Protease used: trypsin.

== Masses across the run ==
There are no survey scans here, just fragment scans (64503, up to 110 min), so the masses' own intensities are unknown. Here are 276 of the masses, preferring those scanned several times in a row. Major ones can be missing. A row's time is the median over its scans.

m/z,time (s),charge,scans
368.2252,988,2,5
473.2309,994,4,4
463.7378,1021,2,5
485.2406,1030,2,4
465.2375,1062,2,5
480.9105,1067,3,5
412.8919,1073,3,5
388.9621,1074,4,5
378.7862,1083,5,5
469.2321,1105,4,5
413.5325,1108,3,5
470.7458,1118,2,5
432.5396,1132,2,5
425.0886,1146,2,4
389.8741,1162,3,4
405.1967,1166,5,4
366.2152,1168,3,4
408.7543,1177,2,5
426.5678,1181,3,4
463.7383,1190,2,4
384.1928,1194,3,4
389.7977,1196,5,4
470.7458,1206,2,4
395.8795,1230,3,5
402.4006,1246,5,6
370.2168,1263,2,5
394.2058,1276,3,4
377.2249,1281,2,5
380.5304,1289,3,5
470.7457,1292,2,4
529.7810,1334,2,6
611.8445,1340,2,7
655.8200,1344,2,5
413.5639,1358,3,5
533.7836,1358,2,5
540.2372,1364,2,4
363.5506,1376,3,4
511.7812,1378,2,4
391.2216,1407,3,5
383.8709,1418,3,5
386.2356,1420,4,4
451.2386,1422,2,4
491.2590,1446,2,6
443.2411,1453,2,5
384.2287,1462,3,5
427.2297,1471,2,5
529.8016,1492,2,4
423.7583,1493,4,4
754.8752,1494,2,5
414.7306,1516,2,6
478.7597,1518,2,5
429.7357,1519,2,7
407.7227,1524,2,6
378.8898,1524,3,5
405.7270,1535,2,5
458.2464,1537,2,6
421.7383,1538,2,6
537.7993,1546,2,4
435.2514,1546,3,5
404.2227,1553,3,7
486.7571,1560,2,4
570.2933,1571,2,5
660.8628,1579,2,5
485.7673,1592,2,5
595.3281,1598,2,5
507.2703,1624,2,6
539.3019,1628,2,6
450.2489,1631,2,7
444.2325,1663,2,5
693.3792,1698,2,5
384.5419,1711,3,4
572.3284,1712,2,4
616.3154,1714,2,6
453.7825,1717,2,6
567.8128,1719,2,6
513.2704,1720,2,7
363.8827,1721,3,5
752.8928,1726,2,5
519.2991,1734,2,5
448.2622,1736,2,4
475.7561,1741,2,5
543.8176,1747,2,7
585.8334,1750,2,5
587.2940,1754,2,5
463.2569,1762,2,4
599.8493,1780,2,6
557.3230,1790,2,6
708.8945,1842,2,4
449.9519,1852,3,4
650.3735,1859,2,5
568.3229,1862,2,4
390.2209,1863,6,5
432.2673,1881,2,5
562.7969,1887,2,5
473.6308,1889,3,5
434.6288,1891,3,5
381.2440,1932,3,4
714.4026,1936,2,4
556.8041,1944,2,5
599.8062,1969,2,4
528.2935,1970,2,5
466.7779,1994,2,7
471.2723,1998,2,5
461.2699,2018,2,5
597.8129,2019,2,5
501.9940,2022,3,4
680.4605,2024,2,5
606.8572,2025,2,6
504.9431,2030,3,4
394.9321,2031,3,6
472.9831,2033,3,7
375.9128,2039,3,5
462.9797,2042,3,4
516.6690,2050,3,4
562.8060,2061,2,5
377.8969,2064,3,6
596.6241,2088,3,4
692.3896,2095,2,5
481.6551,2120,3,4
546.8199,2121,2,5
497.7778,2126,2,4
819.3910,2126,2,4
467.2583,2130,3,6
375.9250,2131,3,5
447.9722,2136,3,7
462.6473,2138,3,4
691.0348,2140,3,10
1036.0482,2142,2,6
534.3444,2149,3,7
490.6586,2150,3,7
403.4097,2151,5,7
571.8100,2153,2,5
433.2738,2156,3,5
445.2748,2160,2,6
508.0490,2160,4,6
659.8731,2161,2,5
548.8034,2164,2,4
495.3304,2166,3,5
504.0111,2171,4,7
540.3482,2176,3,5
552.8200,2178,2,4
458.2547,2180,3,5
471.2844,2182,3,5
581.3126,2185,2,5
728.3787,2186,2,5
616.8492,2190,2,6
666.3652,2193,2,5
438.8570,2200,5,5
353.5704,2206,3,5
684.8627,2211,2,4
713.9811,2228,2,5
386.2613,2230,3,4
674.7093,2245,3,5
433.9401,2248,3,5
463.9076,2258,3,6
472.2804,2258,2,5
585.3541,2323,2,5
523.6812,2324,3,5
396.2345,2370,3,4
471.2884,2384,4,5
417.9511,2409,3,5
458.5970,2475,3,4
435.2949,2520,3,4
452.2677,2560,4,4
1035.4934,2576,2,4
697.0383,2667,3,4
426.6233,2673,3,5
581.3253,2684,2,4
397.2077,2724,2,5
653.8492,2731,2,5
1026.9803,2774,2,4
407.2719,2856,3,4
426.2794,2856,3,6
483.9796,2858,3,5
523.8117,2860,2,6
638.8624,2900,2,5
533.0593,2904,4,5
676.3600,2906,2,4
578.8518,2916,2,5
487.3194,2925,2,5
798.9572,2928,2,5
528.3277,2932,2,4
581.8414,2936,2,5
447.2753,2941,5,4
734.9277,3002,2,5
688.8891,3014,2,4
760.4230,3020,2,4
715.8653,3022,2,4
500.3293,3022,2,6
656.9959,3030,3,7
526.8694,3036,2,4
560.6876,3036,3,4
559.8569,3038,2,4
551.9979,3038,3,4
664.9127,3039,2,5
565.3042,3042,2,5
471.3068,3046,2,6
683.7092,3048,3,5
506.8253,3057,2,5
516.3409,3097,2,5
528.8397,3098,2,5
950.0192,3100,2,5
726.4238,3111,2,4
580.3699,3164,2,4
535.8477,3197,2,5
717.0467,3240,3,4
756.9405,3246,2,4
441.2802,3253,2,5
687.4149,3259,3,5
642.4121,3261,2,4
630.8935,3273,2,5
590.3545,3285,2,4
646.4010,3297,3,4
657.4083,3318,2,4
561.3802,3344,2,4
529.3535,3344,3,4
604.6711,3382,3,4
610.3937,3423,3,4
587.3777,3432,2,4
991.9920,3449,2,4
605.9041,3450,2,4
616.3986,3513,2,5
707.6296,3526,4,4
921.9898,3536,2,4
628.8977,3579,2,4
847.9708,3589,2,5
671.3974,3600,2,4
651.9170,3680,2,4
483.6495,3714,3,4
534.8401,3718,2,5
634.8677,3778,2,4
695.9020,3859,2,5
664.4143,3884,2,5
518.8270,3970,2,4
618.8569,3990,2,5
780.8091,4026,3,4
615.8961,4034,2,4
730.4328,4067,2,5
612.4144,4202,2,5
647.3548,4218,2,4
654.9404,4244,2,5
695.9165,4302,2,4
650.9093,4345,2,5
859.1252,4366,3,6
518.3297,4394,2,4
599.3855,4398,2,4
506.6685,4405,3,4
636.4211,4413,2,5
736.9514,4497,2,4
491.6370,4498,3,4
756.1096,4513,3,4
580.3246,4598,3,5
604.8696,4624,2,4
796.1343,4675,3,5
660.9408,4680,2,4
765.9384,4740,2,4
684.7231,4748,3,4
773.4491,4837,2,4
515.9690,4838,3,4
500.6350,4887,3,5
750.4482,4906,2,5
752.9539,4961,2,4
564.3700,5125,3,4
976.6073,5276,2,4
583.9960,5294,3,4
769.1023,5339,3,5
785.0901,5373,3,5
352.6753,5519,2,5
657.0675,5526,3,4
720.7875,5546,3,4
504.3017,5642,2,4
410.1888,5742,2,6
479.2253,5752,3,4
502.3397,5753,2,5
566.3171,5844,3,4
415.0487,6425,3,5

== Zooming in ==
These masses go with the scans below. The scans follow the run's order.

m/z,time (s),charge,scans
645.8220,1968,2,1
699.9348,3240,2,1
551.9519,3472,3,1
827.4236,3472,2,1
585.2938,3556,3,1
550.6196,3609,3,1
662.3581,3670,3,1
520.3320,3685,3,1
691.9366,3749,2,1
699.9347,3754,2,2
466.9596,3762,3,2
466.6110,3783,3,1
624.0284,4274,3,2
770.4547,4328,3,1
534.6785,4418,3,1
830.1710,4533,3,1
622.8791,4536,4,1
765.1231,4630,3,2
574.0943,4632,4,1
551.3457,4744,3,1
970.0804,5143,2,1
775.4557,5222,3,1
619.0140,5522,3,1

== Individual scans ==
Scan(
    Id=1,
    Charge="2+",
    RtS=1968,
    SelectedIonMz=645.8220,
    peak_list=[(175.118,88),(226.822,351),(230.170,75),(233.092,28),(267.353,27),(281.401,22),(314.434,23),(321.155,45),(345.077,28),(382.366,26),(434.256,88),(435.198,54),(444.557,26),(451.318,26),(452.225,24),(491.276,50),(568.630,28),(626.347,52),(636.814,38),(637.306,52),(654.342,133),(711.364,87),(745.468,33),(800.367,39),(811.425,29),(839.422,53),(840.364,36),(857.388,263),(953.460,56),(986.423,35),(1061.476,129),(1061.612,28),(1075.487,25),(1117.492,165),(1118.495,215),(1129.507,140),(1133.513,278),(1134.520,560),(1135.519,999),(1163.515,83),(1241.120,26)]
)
First choice: (tmtpro)-EGYGQNYR, near certain
Peak labels: 857.388 is y7+, 654.342 is b3+, 175.118 is y1+, 434.256 is b1+, 711.364 is b4+, 953.460 is b6+, 435.198 is y3-NH3+, 839.422 is b5+, 637.306 is y5+, 626.347 is a3+, 491.276 is b2+, 321.155 is y2-NH3+, 800.367 is y6+, 636.814 is prec-H2O++, 840.364 is y7-NH3+, 811.425 is a5+, 452.225 is y3+

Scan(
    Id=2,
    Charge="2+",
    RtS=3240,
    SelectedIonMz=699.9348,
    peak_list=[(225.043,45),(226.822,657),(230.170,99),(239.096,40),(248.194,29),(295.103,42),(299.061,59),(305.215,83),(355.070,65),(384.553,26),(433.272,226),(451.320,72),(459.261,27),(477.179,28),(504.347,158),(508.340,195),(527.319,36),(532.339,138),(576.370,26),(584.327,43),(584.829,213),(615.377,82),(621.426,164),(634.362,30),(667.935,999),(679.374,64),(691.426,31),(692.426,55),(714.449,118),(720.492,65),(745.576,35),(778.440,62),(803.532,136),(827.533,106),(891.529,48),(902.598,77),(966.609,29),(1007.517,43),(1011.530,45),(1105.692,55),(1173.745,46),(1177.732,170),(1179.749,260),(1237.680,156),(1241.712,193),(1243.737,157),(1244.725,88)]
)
First choice: (tmtpro)-QVM(ox)VIGK(tmtpro), near certain
Peak labels: 667.935 is prec-CH4SO++, 433.272 is b1+, 508.340 is y2+, 621.426 is y3+, 504.347 is a2+, 532.339 is b2+, 803.532 is y5-CH4SO+, 714.449 is b4-CH4SO+, 827.533 is b5-CH4SO+, 305.215 is intact tag, 615.377 is b3-CH4SO+, 902.598 is y6-CH4SO+, 451.320 is y1+, 720.492 is y4+, 679.374 is b3+, 778.440 is b4+, 891.529 is b5+, 691.426 is prec-NH3++, 966.609 is y6+, 459.261 is int(VM(ox)VI)

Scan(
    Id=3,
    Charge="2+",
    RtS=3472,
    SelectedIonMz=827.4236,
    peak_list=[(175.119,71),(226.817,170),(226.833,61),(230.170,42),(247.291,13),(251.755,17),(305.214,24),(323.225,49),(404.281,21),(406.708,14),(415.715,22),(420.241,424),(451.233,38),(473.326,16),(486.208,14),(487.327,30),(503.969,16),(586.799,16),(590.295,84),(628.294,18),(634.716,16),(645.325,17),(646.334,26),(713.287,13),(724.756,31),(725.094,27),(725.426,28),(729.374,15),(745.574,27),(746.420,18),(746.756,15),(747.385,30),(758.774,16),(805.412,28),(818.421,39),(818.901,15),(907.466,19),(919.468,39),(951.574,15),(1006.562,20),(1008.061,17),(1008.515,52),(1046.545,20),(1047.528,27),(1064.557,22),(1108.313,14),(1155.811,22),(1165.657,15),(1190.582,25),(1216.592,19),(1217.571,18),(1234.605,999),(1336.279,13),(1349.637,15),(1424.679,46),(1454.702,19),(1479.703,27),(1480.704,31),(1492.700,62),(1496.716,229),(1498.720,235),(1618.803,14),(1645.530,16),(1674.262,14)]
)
First choice: (tmtpro)-DPETTAQW(kyn)IER, very likely
Peak labels: 1234.605 is y10+, 420.241 is b1+, 590.295 is y4-NH3+, 175.119 is y1+, 1008.515 is y8+, 818.421 is prec-H2O++, 919.468 is b6+, 747.385 is b4+, 1047.528 is b7+, 646.334 is b3+, 305.214 is intact tag, 907.466 is y7+, 1216.592 is y10-H2O+, 1217.571 is y10-NH3+, 628.294 is int(PETTAQ), 729.374 is b4-H2O+

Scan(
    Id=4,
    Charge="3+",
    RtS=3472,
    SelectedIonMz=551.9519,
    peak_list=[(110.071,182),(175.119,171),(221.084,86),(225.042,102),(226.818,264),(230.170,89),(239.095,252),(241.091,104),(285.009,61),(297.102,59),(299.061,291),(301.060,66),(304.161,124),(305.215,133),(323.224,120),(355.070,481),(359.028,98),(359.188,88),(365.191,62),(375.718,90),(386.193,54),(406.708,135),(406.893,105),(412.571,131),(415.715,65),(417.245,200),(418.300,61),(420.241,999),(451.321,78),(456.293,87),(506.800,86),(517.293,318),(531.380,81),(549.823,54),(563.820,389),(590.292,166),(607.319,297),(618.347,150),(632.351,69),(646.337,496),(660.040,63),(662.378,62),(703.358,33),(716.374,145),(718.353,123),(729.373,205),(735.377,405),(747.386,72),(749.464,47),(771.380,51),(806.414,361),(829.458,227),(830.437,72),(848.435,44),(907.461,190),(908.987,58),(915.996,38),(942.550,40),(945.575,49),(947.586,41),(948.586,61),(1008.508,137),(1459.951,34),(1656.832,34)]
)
Same neutral mass as scan 3, at another charge and at about the same time. The peaks in common include scan 3's b1+, b3+, b4+, y1+, y7+ and y8+.
First choice: (tmtpro)-DPETTAQW(kyn)IER, very likely
Peak labels: 420.241 is b1+, 646.337 is b3+, 735.377 is y5+, 806.414 is y6+, 517.293 is b2+, 607.319 is y4+, 729.373 is b4-H2O+, 417.245 is y3+, 907.461 is y7+, 175.119 is y1+, 590.292 is y4-NH3+, 1008.508 is y8+, 305.215 is intact tag, 304.161 is y2+, 718.353 is y5-NH3+, 359.188 is y5-H2O++, 747.386 is b4+, 848.435 is b5+

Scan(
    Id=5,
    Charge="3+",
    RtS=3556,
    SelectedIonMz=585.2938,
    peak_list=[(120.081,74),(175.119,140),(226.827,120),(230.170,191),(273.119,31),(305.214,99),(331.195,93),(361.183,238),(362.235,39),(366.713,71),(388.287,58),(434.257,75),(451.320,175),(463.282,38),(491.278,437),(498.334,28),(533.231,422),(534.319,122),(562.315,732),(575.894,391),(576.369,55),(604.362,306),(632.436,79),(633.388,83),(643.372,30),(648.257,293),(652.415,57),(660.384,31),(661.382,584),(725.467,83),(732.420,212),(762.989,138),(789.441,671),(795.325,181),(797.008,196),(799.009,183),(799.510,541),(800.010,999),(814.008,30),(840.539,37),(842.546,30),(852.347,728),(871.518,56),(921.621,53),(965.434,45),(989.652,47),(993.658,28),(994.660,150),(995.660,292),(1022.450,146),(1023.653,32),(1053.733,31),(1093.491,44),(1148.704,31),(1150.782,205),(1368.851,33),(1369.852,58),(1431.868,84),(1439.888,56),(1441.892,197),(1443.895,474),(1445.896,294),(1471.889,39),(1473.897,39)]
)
First choice: (tmtpro)-EGAVAGIGFDGDADR, near certain
Peak labels: 562.315 is b3+, 852.347 is y8+, 789.441 is b6+, 661.382 is b4+, 491.278 is b2+, 533.231 is y5+, 648.257 is y6+, 361.183 is y3+, 732.420 is b5+, 795.325 is y7+, 1022.450 is y10+, 175.119 is y1+, 534.319 is a3+, 305.214 is intact tag, 633.388 is a4+, 434.257 is b1+, 120.081 is imm F, 965.434 is y9+, 1093.491 is y11+, 463.282 is a2+, 273.119 is y2-NH3+, 643.372 is b4-H2O+
Probable second peptide in the scan: (tmtpro)-GEIPGLK(tmtpro)K(tmtpro), charge 3, m/z 585.38; its peaks: 451.320 is y1+, 604.362 is b3+, 871.518 is b6+, 1053.733 is y4+, 1150.782 is y5+

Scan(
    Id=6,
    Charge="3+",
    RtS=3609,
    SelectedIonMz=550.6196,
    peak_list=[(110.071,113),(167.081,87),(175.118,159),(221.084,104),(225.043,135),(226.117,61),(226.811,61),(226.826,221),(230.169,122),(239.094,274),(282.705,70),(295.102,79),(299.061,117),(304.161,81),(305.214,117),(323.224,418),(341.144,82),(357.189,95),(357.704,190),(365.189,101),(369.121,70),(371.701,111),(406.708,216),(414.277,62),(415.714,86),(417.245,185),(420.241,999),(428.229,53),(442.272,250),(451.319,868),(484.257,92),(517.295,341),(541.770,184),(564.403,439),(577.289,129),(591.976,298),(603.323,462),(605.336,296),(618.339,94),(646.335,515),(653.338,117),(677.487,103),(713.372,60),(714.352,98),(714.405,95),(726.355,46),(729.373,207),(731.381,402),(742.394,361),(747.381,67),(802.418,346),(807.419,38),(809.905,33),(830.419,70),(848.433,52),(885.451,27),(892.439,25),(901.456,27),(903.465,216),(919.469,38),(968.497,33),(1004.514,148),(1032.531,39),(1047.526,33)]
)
Compared with scan 3, the neutral mass is about 4.00 Da lighter. Shared peaks include scan 3's b1+, b3+, b4+, b6+, b7+ and y1+. Moved by the same mass: scan 3's y7+ to 903.465, y8+ to 1004.514.
First choice: (tmtpro)-DPETTAQWIER, near certain
Peak labels: 420.241 is b1+, 646.335 is b3+, 603.323 is y4+, 731.381 is y5+, 802.418 is y6+, 517.295 is b2+, 903.465 is y7+, 729.373 is b4-H2O+, 417.245 is y3+, 175.118 is y1+, 1004.514 is y8+, 305.214 is intact tag, 714.352 is y5-NH3+, 357.189 is y5-H2O++, 618.339 is a3+, 304.161 is y2+, 830.419 is b5-H2O+, 747.381 is b4+, 713.372 is y5-H2O+, 428.229 is int(QWI), 848.433 is b5+, 919.469 is b6+, 1047.526 is b7+, 885.451 is y7-H2O+, 901.456 is b6-H2O+

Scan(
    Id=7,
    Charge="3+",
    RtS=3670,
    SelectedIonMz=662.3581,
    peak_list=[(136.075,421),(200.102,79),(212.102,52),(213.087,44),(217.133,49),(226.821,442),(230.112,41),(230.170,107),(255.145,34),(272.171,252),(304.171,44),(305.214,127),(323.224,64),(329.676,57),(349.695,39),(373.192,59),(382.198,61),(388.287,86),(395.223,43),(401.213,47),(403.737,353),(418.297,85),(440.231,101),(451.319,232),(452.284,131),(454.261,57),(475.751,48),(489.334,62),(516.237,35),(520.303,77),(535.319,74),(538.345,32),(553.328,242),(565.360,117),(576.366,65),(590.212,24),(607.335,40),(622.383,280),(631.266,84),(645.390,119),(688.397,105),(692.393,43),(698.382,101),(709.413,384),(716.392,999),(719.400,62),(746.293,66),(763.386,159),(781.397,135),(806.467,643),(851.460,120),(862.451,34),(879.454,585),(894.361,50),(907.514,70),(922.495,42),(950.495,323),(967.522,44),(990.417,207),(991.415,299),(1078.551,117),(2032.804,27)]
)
First choice: (tmtpro)-FTYYAQTPSGNK(tmtpro), near certain
Peak labels: 716.392 is b3+, 806.467 is y5+, 879.454 is b4+, 136.075 is imm Y, 709.413 is y4+, 403.737 is y5++, 950.495 is b5+, 622.383 is y3+, 553.328 is b2+, 451.319 is y1+, 452.284 is b1+, 305.214 is intact tag, 851.460 is a4+, 1078.551 is b6+, 565.360 is y2+, 688.397 is a3+, 698.382 is b3-H2O+, 200.102 is int(AQ), 535.319 is b2-H2O+, 907.514 is y6+, 454.261 is y6++, 212.102 is int(QT-H2O), 692.393 is y4-NH3+, 395.223 is y5-NH3++, 922.495 is a5+, 230.112 is int(QT)
Probable second peptide in the scan: (tmtpro)-SQSSSVIPFDDDEPR, charge 3, m/z 661.66; its peaks: 272.171 is y2+, 401.213 is y3+, 516.237 is y4+, 520.303 is b2+, 607.335 is b3+, 631.266 is y5+, 746.293 is y6+, 781.397 is b5+, 990.417 is y8+

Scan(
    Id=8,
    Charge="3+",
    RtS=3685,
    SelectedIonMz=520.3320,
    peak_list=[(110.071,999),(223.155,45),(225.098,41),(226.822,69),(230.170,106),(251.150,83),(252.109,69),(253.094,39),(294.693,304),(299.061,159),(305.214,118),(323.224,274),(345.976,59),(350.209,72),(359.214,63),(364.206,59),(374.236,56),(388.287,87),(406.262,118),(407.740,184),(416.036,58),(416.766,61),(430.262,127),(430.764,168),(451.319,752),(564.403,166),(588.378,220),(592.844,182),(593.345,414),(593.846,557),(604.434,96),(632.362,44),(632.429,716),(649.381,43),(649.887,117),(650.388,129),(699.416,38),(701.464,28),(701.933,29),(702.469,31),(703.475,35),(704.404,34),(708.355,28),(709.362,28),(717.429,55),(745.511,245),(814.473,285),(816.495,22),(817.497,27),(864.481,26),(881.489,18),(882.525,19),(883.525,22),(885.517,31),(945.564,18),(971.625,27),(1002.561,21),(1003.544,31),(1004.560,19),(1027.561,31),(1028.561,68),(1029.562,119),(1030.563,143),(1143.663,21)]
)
First choice: (tmtpro)-TLLIPEHK(tmtpro), near certain
Peak labels: 110.071 is imm H, 451.319 is y1+, 632.429 is b3+, 294.693 is y2++, 814.473 is y4+, 745.511 is b4+, 588.378 is y2+, 407.740 is y4++, 406.262 is b1+, 305.214 is intact tag, 604.434 is a3+, 350.209 is y3-H2O++, 359.214 is y3++, 699.416 is y3-H2O+

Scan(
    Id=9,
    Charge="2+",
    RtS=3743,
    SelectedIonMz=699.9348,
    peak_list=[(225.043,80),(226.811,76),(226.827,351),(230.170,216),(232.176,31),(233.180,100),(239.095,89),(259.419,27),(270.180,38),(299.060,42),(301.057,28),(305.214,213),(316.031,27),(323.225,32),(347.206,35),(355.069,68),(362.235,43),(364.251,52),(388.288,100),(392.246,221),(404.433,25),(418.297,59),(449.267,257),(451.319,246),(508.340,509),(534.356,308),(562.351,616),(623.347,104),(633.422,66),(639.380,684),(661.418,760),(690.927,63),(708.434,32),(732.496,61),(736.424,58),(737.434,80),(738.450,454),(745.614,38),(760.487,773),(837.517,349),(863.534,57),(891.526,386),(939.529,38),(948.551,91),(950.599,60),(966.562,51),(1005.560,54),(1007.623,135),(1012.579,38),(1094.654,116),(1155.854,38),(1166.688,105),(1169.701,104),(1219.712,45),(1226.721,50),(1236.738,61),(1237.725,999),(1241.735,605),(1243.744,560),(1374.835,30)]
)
First choice: (tmtpro)-SGIVVMGK(tmtpro), near certain
Peak labels: 760.487 is b5+, 661.418 is b4+, 639.380 is y3+, 562.351 is b3+, 508.340 is y2+, 738.450 is y4+, 891.526 is b6+, 837.517 is y5+, 534.356 is a3+, 449.267 is b2+, 451.319 is y1+, 392.246 is b1+, 305.214 is intact tag, 1007.623 is y7+, 948.551 is b7+, 633.422 is a4+, 690.927 is prec-H2O++, 732.496 is a5+, 950.599 is y6+, 863.534 is a6+, 364.251 is a1+, 270.180 is int(GIV)

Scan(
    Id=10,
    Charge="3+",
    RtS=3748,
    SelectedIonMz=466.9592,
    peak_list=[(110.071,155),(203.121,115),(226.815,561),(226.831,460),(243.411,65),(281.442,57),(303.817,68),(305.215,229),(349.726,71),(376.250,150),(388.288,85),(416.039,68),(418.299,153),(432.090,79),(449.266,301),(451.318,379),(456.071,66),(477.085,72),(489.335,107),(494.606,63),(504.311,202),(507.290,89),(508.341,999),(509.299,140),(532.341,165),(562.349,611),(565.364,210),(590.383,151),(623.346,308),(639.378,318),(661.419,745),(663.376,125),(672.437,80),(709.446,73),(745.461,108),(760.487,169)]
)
The same neutral mass as scan 9, in a different charge state and at about the same time. The peaks in common include scan 9's b2+, b3+, b4+, b5+, y1+, y2+ and y3+.
First choice: (tmtpro)-SGIVVMGK(tmtpro), near certain
Peak labels: 508.341 is y2+, 661.419 is b4+, 562.349 is b3+, 451.318 is y1+, 639.378 is y3+, 449.266 is b2+, 305.215 is intact tag, 504.311 is y7++, 760.487 is b5+

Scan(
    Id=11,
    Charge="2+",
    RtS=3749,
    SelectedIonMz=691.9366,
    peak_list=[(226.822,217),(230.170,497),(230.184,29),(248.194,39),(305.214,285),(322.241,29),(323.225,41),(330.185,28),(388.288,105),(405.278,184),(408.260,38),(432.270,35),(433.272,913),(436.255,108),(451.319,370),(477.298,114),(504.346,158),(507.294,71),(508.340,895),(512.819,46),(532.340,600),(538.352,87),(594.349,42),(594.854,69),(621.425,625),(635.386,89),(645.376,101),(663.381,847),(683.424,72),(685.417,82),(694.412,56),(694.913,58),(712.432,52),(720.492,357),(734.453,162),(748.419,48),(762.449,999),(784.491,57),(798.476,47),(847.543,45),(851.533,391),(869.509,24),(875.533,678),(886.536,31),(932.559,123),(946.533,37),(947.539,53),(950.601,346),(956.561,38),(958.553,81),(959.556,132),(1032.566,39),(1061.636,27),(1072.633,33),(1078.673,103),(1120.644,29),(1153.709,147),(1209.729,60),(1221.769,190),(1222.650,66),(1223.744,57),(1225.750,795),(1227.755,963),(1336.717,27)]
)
Against scan 2, this peptide measures about 16.00 Da lighter. The peaks in common include that scan's b1+, b2+, y1+, y2+, y3+ and y4+. Moved by the same mass: that scan's b3+ to 663.381, b4+ to 762.449, b5+ to 875.533, y6+ to 950.601.
First choice: (tmtpro)-QVMVIGK(tmtpro), near certain
Peak labels: 762.449 is b4+, 433.272 is b1+, 508.340 is y2+, 663.381 is b3+, 875.533 is b5+, 621.425 is y3+, 532.340 is b2+, 851.533 is y5+, 451.319 is y1+, 720.492 is y4+, 950.601 is y6+, 305.214 is intact tag, 405.278 is a1+, 734.453 is a4+, 504.346 is a2+, 932.559 is b6+, 645.376 is b3-H2O+, 635.386 is a3+, 683.424 is prec-NH3++, 847.543 is a5+, 330.185 is int(VMV)

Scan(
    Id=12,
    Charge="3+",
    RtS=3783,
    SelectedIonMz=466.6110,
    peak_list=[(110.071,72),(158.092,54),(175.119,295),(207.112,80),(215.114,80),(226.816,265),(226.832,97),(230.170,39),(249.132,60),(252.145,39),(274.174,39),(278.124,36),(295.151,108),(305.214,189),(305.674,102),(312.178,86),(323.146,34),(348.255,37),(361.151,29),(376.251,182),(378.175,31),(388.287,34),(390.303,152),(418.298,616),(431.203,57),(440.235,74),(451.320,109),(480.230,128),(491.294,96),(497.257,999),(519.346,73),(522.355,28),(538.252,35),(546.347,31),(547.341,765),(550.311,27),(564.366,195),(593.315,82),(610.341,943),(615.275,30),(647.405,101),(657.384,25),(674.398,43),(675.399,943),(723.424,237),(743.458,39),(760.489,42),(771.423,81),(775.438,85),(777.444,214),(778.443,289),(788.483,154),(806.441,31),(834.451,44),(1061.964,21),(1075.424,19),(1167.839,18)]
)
First choice: (tmtpro)-LEQILGQHR, near certain
Peak labels: 497.257 is y4+, 610.341 is y5+, 675.399 is b3+, 547.341 is b2+, 418.298 is b1+, 175.119 is y1+, 723.424 is y6+, 305.214 is intact tag, 788.483 is b4+, 390.303 is a1+, 480.230 is y4-NH3+, 295.151 is y2-NH3+, 305.674 is y5++, 647.405 is a3+, 312.178 is y2+, 593.315 is y5-NH3+, 440.235 is y3+, 519.346 is a2+, 110.071 is imm H, 249.132 is y4++, 158.092 is y1-NH3+, 834.451 is y7-NH3+, 760.489 is a4+, 323.146 is int(GQH), 657.384 is b3-H2O+

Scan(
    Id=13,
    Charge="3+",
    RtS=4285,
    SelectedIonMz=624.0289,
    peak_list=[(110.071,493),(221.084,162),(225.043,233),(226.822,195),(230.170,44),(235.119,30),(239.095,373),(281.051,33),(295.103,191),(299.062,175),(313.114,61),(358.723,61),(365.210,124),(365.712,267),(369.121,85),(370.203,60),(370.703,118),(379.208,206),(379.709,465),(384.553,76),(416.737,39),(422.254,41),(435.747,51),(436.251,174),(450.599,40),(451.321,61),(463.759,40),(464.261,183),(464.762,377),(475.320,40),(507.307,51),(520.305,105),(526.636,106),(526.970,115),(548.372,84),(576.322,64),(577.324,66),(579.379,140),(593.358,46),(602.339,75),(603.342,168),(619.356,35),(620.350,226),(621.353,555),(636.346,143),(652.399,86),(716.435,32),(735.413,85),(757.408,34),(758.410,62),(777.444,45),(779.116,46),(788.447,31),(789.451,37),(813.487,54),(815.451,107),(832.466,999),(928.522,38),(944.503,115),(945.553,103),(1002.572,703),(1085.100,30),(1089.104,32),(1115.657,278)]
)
First choice: (tmtpro)-SLFYELPHGAK(tmtpro), very likely
Peak labels: 110.071 is imm H, 579.379 is y3+, 944.503 is b5+, 815.451 is b4+, 652.399 is b3+, 358.723 is y4++, 451.321 is y1+, 813.487 is y5+, 716.435 is y4+
Probable second peptide in the scan: (tmtpro)-GGTTHLGLPVFNTVR, charge 3, m/z 625.03; its peaks: 520.305 is b3+, 621.353 is b4+, 636.346 is y5+, 735.413 is y6+, 758.410 is b5+, 832.466 is y7+, 928.522 is b7+, 945.553 is y8+, 1002.572 is y9+, 1115.657 is y10+

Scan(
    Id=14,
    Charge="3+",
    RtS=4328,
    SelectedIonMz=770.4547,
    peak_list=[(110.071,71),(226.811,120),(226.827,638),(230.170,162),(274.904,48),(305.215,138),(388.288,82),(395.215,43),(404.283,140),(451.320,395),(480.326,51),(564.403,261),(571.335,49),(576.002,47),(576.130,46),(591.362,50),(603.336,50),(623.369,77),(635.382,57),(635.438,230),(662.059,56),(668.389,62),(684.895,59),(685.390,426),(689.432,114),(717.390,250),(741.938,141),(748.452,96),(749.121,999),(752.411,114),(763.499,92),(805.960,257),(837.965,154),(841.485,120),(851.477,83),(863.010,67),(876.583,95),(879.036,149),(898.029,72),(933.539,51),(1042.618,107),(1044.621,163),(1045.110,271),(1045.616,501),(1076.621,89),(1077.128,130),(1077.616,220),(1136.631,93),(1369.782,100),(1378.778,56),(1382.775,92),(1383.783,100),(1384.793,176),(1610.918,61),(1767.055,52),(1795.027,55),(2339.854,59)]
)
First choice: (tmtpro)-M(ox)TRPIQASLDLQALK(tmtpro), near certain
Peak labels: 749.121 is prec-CH4SO+++, 451.320 is y1+, 564.403 is y2+, 717.390 is b10++, 635.438 is y3+, 837.965 is b12++, 879.036 is y13++, 305.215 is intact tag, 1369.782 is b10-CH4SO+, 876.583 is y5+, 763.499 is y4+, 623.369 is y9-NH3++, 1610.918 is b12-CH4SO+, 1795.027 is b14-CH4SO+, 603.336 is b8++, 395.215 is b4-NH3++

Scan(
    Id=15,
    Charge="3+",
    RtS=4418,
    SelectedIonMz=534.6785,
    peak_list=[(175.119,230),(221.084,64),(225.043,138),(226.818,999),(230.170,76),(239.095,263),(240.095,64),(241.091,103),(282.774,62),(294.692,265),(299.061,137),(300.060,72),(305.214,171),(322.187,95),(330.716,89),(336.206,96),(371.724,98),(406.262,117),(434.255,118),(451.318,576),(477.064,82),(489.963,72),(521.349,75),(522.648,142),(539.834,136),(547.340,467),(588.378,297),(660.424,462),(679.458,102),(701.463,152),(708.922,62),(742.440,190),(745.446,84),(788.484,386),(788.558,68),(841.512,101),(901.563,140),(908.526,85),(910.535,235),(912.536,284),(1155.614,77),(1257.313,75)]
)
First choice: (tmtpro)-EIIQILHK(tmtpro), near certain
Peak labels: 451.318 is y1+, 547.340 is b2+, 660.424 is b3+, 788.484 is b4+, 588.378 is y2+, 294.692 is y2++, 305.214 is intact tag, 701.463 is y3+, 901.563 is b5+, 434.255 is b1+, 406.262 is a1+

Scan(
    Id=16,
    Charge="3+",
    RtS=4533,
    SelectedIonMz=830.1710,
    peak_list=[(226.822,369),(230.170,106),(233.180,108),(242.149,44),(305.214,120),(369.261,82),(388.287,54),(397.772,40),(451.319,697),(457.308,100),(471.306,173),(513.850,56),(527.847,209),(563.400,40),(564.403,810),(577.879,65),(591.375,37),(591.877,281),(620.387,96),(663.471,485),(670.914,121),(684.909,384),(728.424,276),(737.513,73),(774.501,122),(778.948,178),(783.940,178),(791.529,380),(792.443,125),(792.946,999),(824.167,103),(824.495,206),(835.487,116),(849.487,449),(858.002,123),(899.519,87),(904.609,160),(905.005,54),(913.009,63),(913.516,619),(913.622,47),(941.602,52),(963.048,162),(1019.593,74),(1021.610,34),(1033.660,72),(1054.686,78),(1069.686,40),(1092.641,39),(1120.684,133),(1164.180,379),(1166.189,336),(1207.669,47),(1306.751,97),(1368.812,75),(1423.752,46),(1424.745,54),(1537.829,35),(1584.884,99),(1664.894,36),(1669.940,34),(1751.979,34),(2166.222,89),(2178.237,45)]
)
First choice: (tmtpro)-K(tmtpro)GFLQGESEIQVLK(tmtpro), near certain
Peak labels: 792.946 is b9++, 564.403 is y2+, 451.319 is y1+, 913.516 is b11++, 663.471 is y3+, 849.487 is b10++, 684.909 is b7++, 791.529 is y4+, 591.877 is b5++, 728.424 is b8++, 527.847 is b4++, 824.495 is prec-NH3+++, 783.940 is b9-H2O++, 471.306 is b3++, 963.048 is b12++, 904.609 is y5+, 1120.684 is y7+, 774.501 is y4-NH3+, 305.214 is intact tag, 824.167 is prec-H2O+++, 1584.884 is b9+, 1306.751 is y9+, 620.387 is b6++, 369.261 is b1++, 1054.686 is b4+, 1368.812 is b7+, 1019.593 is b13++, 737.513 is b1+, 1033.660 is y6+, 905.005 is b11-NH3++, 941.602 is b3+, 242.149 is int(LQ), 397.772 is b2++, 1751.979 is y13+

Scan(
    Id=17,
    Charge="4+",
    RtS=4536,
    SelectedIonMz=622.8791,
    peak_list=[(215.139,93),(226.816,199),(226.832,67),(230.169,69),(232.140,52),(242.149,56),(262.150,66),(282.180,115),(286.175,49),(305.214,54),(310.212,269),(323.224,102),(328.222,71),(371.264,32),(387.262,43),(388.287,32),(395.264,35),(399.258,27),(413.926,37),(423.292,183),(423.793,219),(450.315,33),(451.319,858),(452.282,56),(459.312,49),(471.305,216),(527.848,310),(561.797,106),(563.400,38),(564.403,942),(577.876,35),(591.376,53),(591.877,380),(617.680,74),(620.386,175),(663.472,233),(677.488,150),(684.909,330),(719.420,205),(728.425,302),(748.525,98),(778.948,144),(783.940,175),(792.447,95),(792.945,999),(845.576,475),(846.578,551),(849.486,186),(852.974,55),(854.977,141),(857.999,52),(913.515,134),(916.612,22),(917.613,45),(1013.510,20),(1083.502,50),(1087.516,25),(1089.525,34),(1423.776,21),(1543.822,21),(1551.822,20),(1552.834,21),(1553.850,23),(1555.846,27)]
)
Same neutral mass as scan 16, at another charge and at about the same time. The peaks in common include scan 16's b7++, b8++, b9++, b10++, b11++, y1+, y2+ and y3+.
First choice: (tmtpro)-K(tmtpro)GFLQGESEIQVLK(tmtpro), near certain
Peak labels: 792.945 is b9++, 564.403 is y2+, 451.319 is y1+, 591.877 is b5++, 684.909 is b7++, 527.848 is b4++, 728.425 is b8++, 663.472 is y3+, 471.305 is b3++, 719.420 is b8-H2O++, 849.486 is b10++, 620.386 is b6++, 783.940 is b9-H2O++, 913.515 is b11++, 242.149 is int(LQ), 305.214 is intact tag

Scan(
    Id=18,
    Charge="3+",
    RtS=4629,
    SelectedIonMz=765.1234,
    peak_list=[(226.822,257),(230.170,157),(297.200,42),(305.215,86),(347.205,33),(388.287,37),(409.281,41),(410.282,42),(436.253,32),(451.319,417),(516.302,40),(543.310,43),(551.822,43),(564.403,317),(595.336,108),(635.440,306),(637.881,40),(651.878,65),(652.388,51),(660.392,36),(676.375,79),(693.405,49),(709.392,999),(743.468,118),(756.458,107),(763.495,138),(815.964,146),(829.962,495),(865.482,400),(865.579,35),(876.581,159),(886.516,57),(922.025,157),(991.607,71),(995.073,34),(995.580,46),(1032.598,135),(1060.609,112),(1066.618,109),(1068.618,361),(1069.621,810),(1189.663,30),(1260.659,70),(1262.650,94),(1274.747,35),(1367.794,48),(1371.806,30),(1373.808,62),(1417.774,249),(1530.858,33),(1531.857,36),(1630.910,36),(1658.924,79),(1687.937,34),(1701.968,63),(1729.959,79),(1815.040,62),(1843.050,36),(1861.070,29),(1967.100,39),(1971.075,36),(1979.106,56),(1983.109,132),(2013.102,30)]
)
Relative to scan 14, this peptide measures about 15.99 Da lighter. Recurring here: scan 14's y1+, y2+, y3+, y4+ and y5+. Shifted by that mass, divided by the ion's charge: that scan's b8++ to 595.336, b10++ to 709.392, b12++ to 829.962.
First choice: (tmtpro)-MTRPIQASLDLQALK(tmtpro), near certain
Peak labels: 709.392 is b10++, 829.962 is b12++, 451.319 is y1+, 865.482 is b13++, 564.403 is y2+, 635.440 is y3+, 1417.774 is b10+, 876.581 is y5+, 922.025 is b14++, 763.495 is y4+, 595.336 is b8++, 305.215 is intact tag, 676.375 is b3-NH3+, 1729.959 is b13+, 1658.924 is b12+, 991.607 is y6+, 651.878 is b9++, 1701.968 is a13+, 1815.040 is a14+, 886.516 is b5-NH3+, 693.405 is b3+, 543.310 is b7-NH3++, 551.822 is b7++, 516.302 is b6++, 1531.857 is b11+ isotope, 1843.050 is b14+, 1530.858 is b11+, 347.205 is b3++, 436.253 is b1+, 1189.663 is b8+

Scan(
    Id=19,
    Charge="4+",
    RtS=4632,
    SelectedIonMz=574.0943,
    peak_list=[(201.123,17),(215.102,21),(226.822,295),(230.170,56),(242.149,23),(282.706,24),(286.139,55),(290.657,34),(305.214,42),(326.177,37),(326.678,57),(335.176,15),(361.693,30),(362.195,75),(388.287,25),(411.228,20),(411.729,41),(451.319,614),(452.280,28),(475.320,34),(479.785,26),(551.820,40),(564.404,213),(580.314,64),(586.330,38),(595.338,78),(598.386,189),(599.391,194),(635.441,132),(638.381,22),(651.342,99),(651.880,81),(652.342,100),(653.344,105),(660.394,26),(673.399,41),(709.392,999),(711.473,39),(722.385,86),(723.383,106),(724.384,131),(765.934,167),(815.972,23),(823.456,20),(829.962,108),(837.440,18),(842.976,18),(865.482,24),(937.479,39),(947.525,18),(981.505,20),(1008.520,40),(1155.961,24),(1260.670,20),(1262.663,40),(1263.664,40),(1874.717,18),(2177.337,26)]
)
Same neutral mass as scan 18, in a different charge state and at about the same time. Shared peaks include scan 18's b8++, b9++, b10++, b12++, b13++, y1+, y2+ and y3+.
First choice: (tmtpro)-MTRPIQASLDLQALK(tmtpro), near certain
Peak labels: 709.392 is b10++, 451.319 is y1+, 564.404 is y2+, 765.934 is b11++, 635.441 is y3+, 829.962 is b12++, 651.880 is b9++, 595.338 is b8++, 305.214 is intact tag, 551.820 is b7++, 586.330 is b8-H2O++, 865.482 is b13++, 282.706 is y2++, 242.149 is int(IQ), 201.123 is int(SL)

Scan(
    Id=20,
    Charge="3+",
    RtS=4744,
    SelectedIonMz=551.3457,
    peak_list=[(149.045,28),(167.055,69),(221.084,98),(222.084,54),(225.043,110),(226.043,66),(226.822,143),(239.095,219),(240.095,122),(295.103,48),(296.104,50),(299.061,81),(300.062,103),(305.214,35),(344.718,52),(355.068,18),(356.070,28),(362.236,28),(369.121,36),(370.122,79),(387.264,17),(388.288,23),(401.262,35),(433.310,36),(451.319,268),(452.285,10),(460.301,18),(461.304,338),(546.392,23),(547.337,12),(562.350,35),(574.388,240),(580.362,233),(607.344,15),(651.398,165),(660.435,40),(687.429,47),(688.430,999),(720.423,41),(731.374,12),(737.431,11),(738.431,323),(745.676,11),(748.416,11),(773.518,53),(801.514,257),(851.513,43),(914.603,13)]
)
First choice: (tmtpro)-GVINILSAEK(tmtpro), near certain
Peak labels: 688.430 is b4+, 461.304 is b2+, 738.431 is y4+, 451.319 is y1+, 801.514 is b5+, 574.388 is b3+, 580.362 is y2+, 651.398 is y3+, 773.518 is a5+, 851.513 is y5+, 720.423 is y4-H2O+, 660.435 is a4+, 433.310 is a2+, 305.214 is intact tag, 562.350 is y2-H2O+, 362.236 is b1+, 546.392 is a3+, 914.603 is b6+

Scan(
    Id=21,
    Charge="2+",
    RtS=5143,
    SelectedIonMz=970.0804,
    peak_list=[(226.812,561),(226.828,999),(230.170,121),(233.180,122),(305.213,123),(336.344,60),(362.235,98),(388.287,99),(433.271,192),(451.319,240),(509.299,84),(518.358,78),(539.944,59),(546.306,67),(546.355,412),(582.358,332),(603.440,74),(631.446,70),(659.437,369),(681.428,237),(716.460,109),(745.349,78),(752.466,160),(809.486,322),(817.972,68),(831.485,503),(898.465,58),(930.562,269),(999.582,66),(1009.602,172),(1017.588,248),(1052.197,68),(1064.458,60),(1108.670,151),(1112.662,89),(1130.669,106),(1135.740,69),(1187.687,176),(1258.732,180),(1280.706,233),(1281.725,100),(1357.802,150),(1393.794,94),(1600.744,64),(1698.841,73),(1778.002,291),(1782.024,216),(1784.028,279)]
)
First choice: (tmtpro)-GALLGDVSLGAVMK(tmtpro), near certain
Peak labels: 831.485 is b6+, 546.355 is b3+, 659.437 is b4+, 582.358 is y2+, 809.486 is y5+, 930.562 is b7+, 1017.588 is b8+, 451.319 is y1+, 681.428 is y3+, 1280.706 is y10+, 433.271 is b2+, 1258.732 is b11+, 1187.687 is b10+, 1009.602 is y7+, 752.466 is y4+, 1108.670 is y8+, 1357.802 is b12+, 305.213 is intact tag, 716.460 is b5+, 1130.669 is b9+, 362.235 is b1+, 1393.794 is y11+, 1112.662 is b9-H2O+, 518.358 is a3+, 631.446 is a4+, 999.582 is b8-H2O+

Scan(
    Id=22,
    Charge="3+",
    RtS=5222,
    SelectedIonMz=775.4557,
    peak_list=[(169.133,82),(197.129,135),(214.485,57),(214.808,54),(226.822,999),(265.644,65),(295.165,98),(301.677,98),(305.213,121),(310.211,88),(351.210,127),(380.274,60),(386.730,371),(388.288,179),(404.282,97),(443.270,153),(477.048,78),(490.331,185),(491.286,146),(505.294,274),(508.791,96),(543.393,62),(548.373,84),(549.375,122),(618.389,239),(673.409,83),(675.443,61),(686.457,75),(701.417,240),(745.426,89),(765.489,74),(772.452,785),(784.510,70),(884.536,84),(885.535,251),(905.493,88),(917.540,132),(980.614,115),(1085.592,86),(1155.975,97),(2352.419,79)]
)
First choice: (tmtpro)-AEPVALMSLQGK(tmtpro)PVLY, very likely
Peak labels: 772.452 is b5+, 505.294 is b2+, 885.535 is b6+, 701.417 is b4+, 618.389 is int(QGK(tmtpro)), 491.286 is y4+, 917.540 is b12++, 305.213 is intact tag, 980.614 is y6+, 295.165 is y2+, 310.211 is int(PVL), 1085.592 is b8-H2O+

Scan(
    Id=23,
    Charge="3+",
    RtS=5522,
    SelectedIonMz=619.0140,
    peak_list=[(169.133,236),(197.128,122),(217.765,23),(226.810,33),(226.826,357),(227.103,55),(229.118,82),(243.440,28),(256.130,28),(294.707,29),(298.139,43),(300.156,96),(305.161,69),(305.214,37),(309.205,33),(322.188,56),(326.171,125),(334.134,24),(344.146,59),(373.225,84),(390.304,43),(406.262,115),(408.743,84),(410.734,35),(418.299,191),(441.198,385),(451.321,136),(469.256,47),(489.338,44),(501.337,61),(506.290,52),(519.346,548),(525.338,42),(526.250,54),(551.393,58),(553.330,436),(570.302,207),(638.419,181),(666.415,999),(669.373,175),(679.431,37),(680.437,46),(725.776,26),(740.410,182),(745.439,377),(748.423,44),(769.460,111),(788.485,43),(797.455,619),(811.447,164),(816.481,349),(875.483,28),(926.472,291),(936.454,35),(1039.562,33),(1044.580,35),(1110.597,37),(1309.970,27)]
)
First choice: (tmtpro)-ITPEALDAAVTFFR, near certain
Peak labels: 519.346 is b2+, 745.439 is b4+, 816.481 is b5+, 926.472 is y8+, 570.302 is y4+, 418.299 is b1+, 740.410 is y6+, 669.373 is y5+, 811.447 is y7+, 300.156 is int(ALD), 305.161 is y2-NH3+, 501.337 is b2-H2O+, 322.188 is y2+, 526.250 is int(PEALD), 469.256 is y3+, 298.139 is int(PEA), 390.304 is a1+, 788.485 is a5+, 305.214 is intact tag, 1110.597 is y10+, 1039.562 is y9+

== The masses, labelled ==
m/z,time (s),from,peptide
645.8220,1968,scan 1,(tmtpro)-EGYGQNYR
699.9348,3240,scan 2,(tmtpro)-QVM(ox)VIGK(tmtpro)
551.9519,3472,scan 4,(tmtpro)-DPETTAQW(kyn)IER
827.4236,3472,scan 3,(tmtpro)-DPETTAQW(kyn)IER
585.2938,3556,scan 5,(tmtpro)-EGAVAGIGFDGDADR
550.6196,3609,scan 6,(tmtpro)-DPETTAQWIER
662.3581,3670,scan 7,(tmtpro)-FTYYAQTPSGNK(tmtpro)
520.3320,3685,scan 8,(tmtpro)-TLLIPEHK(tmtpro)
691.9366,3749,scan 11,(tmtpro)-QVMVIGK(tmtpro)
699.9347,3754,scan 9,(tmtpro)-SGIVVMGK(tmtpro)
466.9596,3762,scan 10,(tmtpro)-SGIVVMGK(tmtpro)
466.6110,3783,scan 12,(tmtpro)-LEQILGQHR
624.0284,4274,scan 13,(tmtpro)-SLFYELPHGAK(tmtpro)
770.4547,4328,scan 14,(tmtpro)-M(ox)TRPIQASLDLQALK(tmtpro)
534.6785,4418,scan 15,(tmtpro)-EIIQILHK(tmtpro)
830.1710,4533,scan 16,(tmtpro)-K(tmtpro)GFLQGESEIQVLK(tmtpro)
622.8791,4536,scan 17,(tmtpro)-K(tmtpro)GFLQGESEIQVLK(tmtpro)
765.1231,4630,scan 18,(tmtpro)-MTRPIQASLDLQALK(tmtpro)
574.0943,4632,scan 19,(tmtpro)-MTRPIQASLDLQALK(tmtpro)
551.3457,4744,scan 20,(tmtpro)-GVINILSAEK(tmtpro)
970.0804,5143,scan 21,(tmtpro)-GALLGDVSLGAVMK(tmtpro)
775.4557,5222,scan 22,(tmtpro)-AEPVALMSLQGK(tmtpro)PVLY
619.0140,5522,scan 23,(tmtpro)-ITPEALDAAVTFFR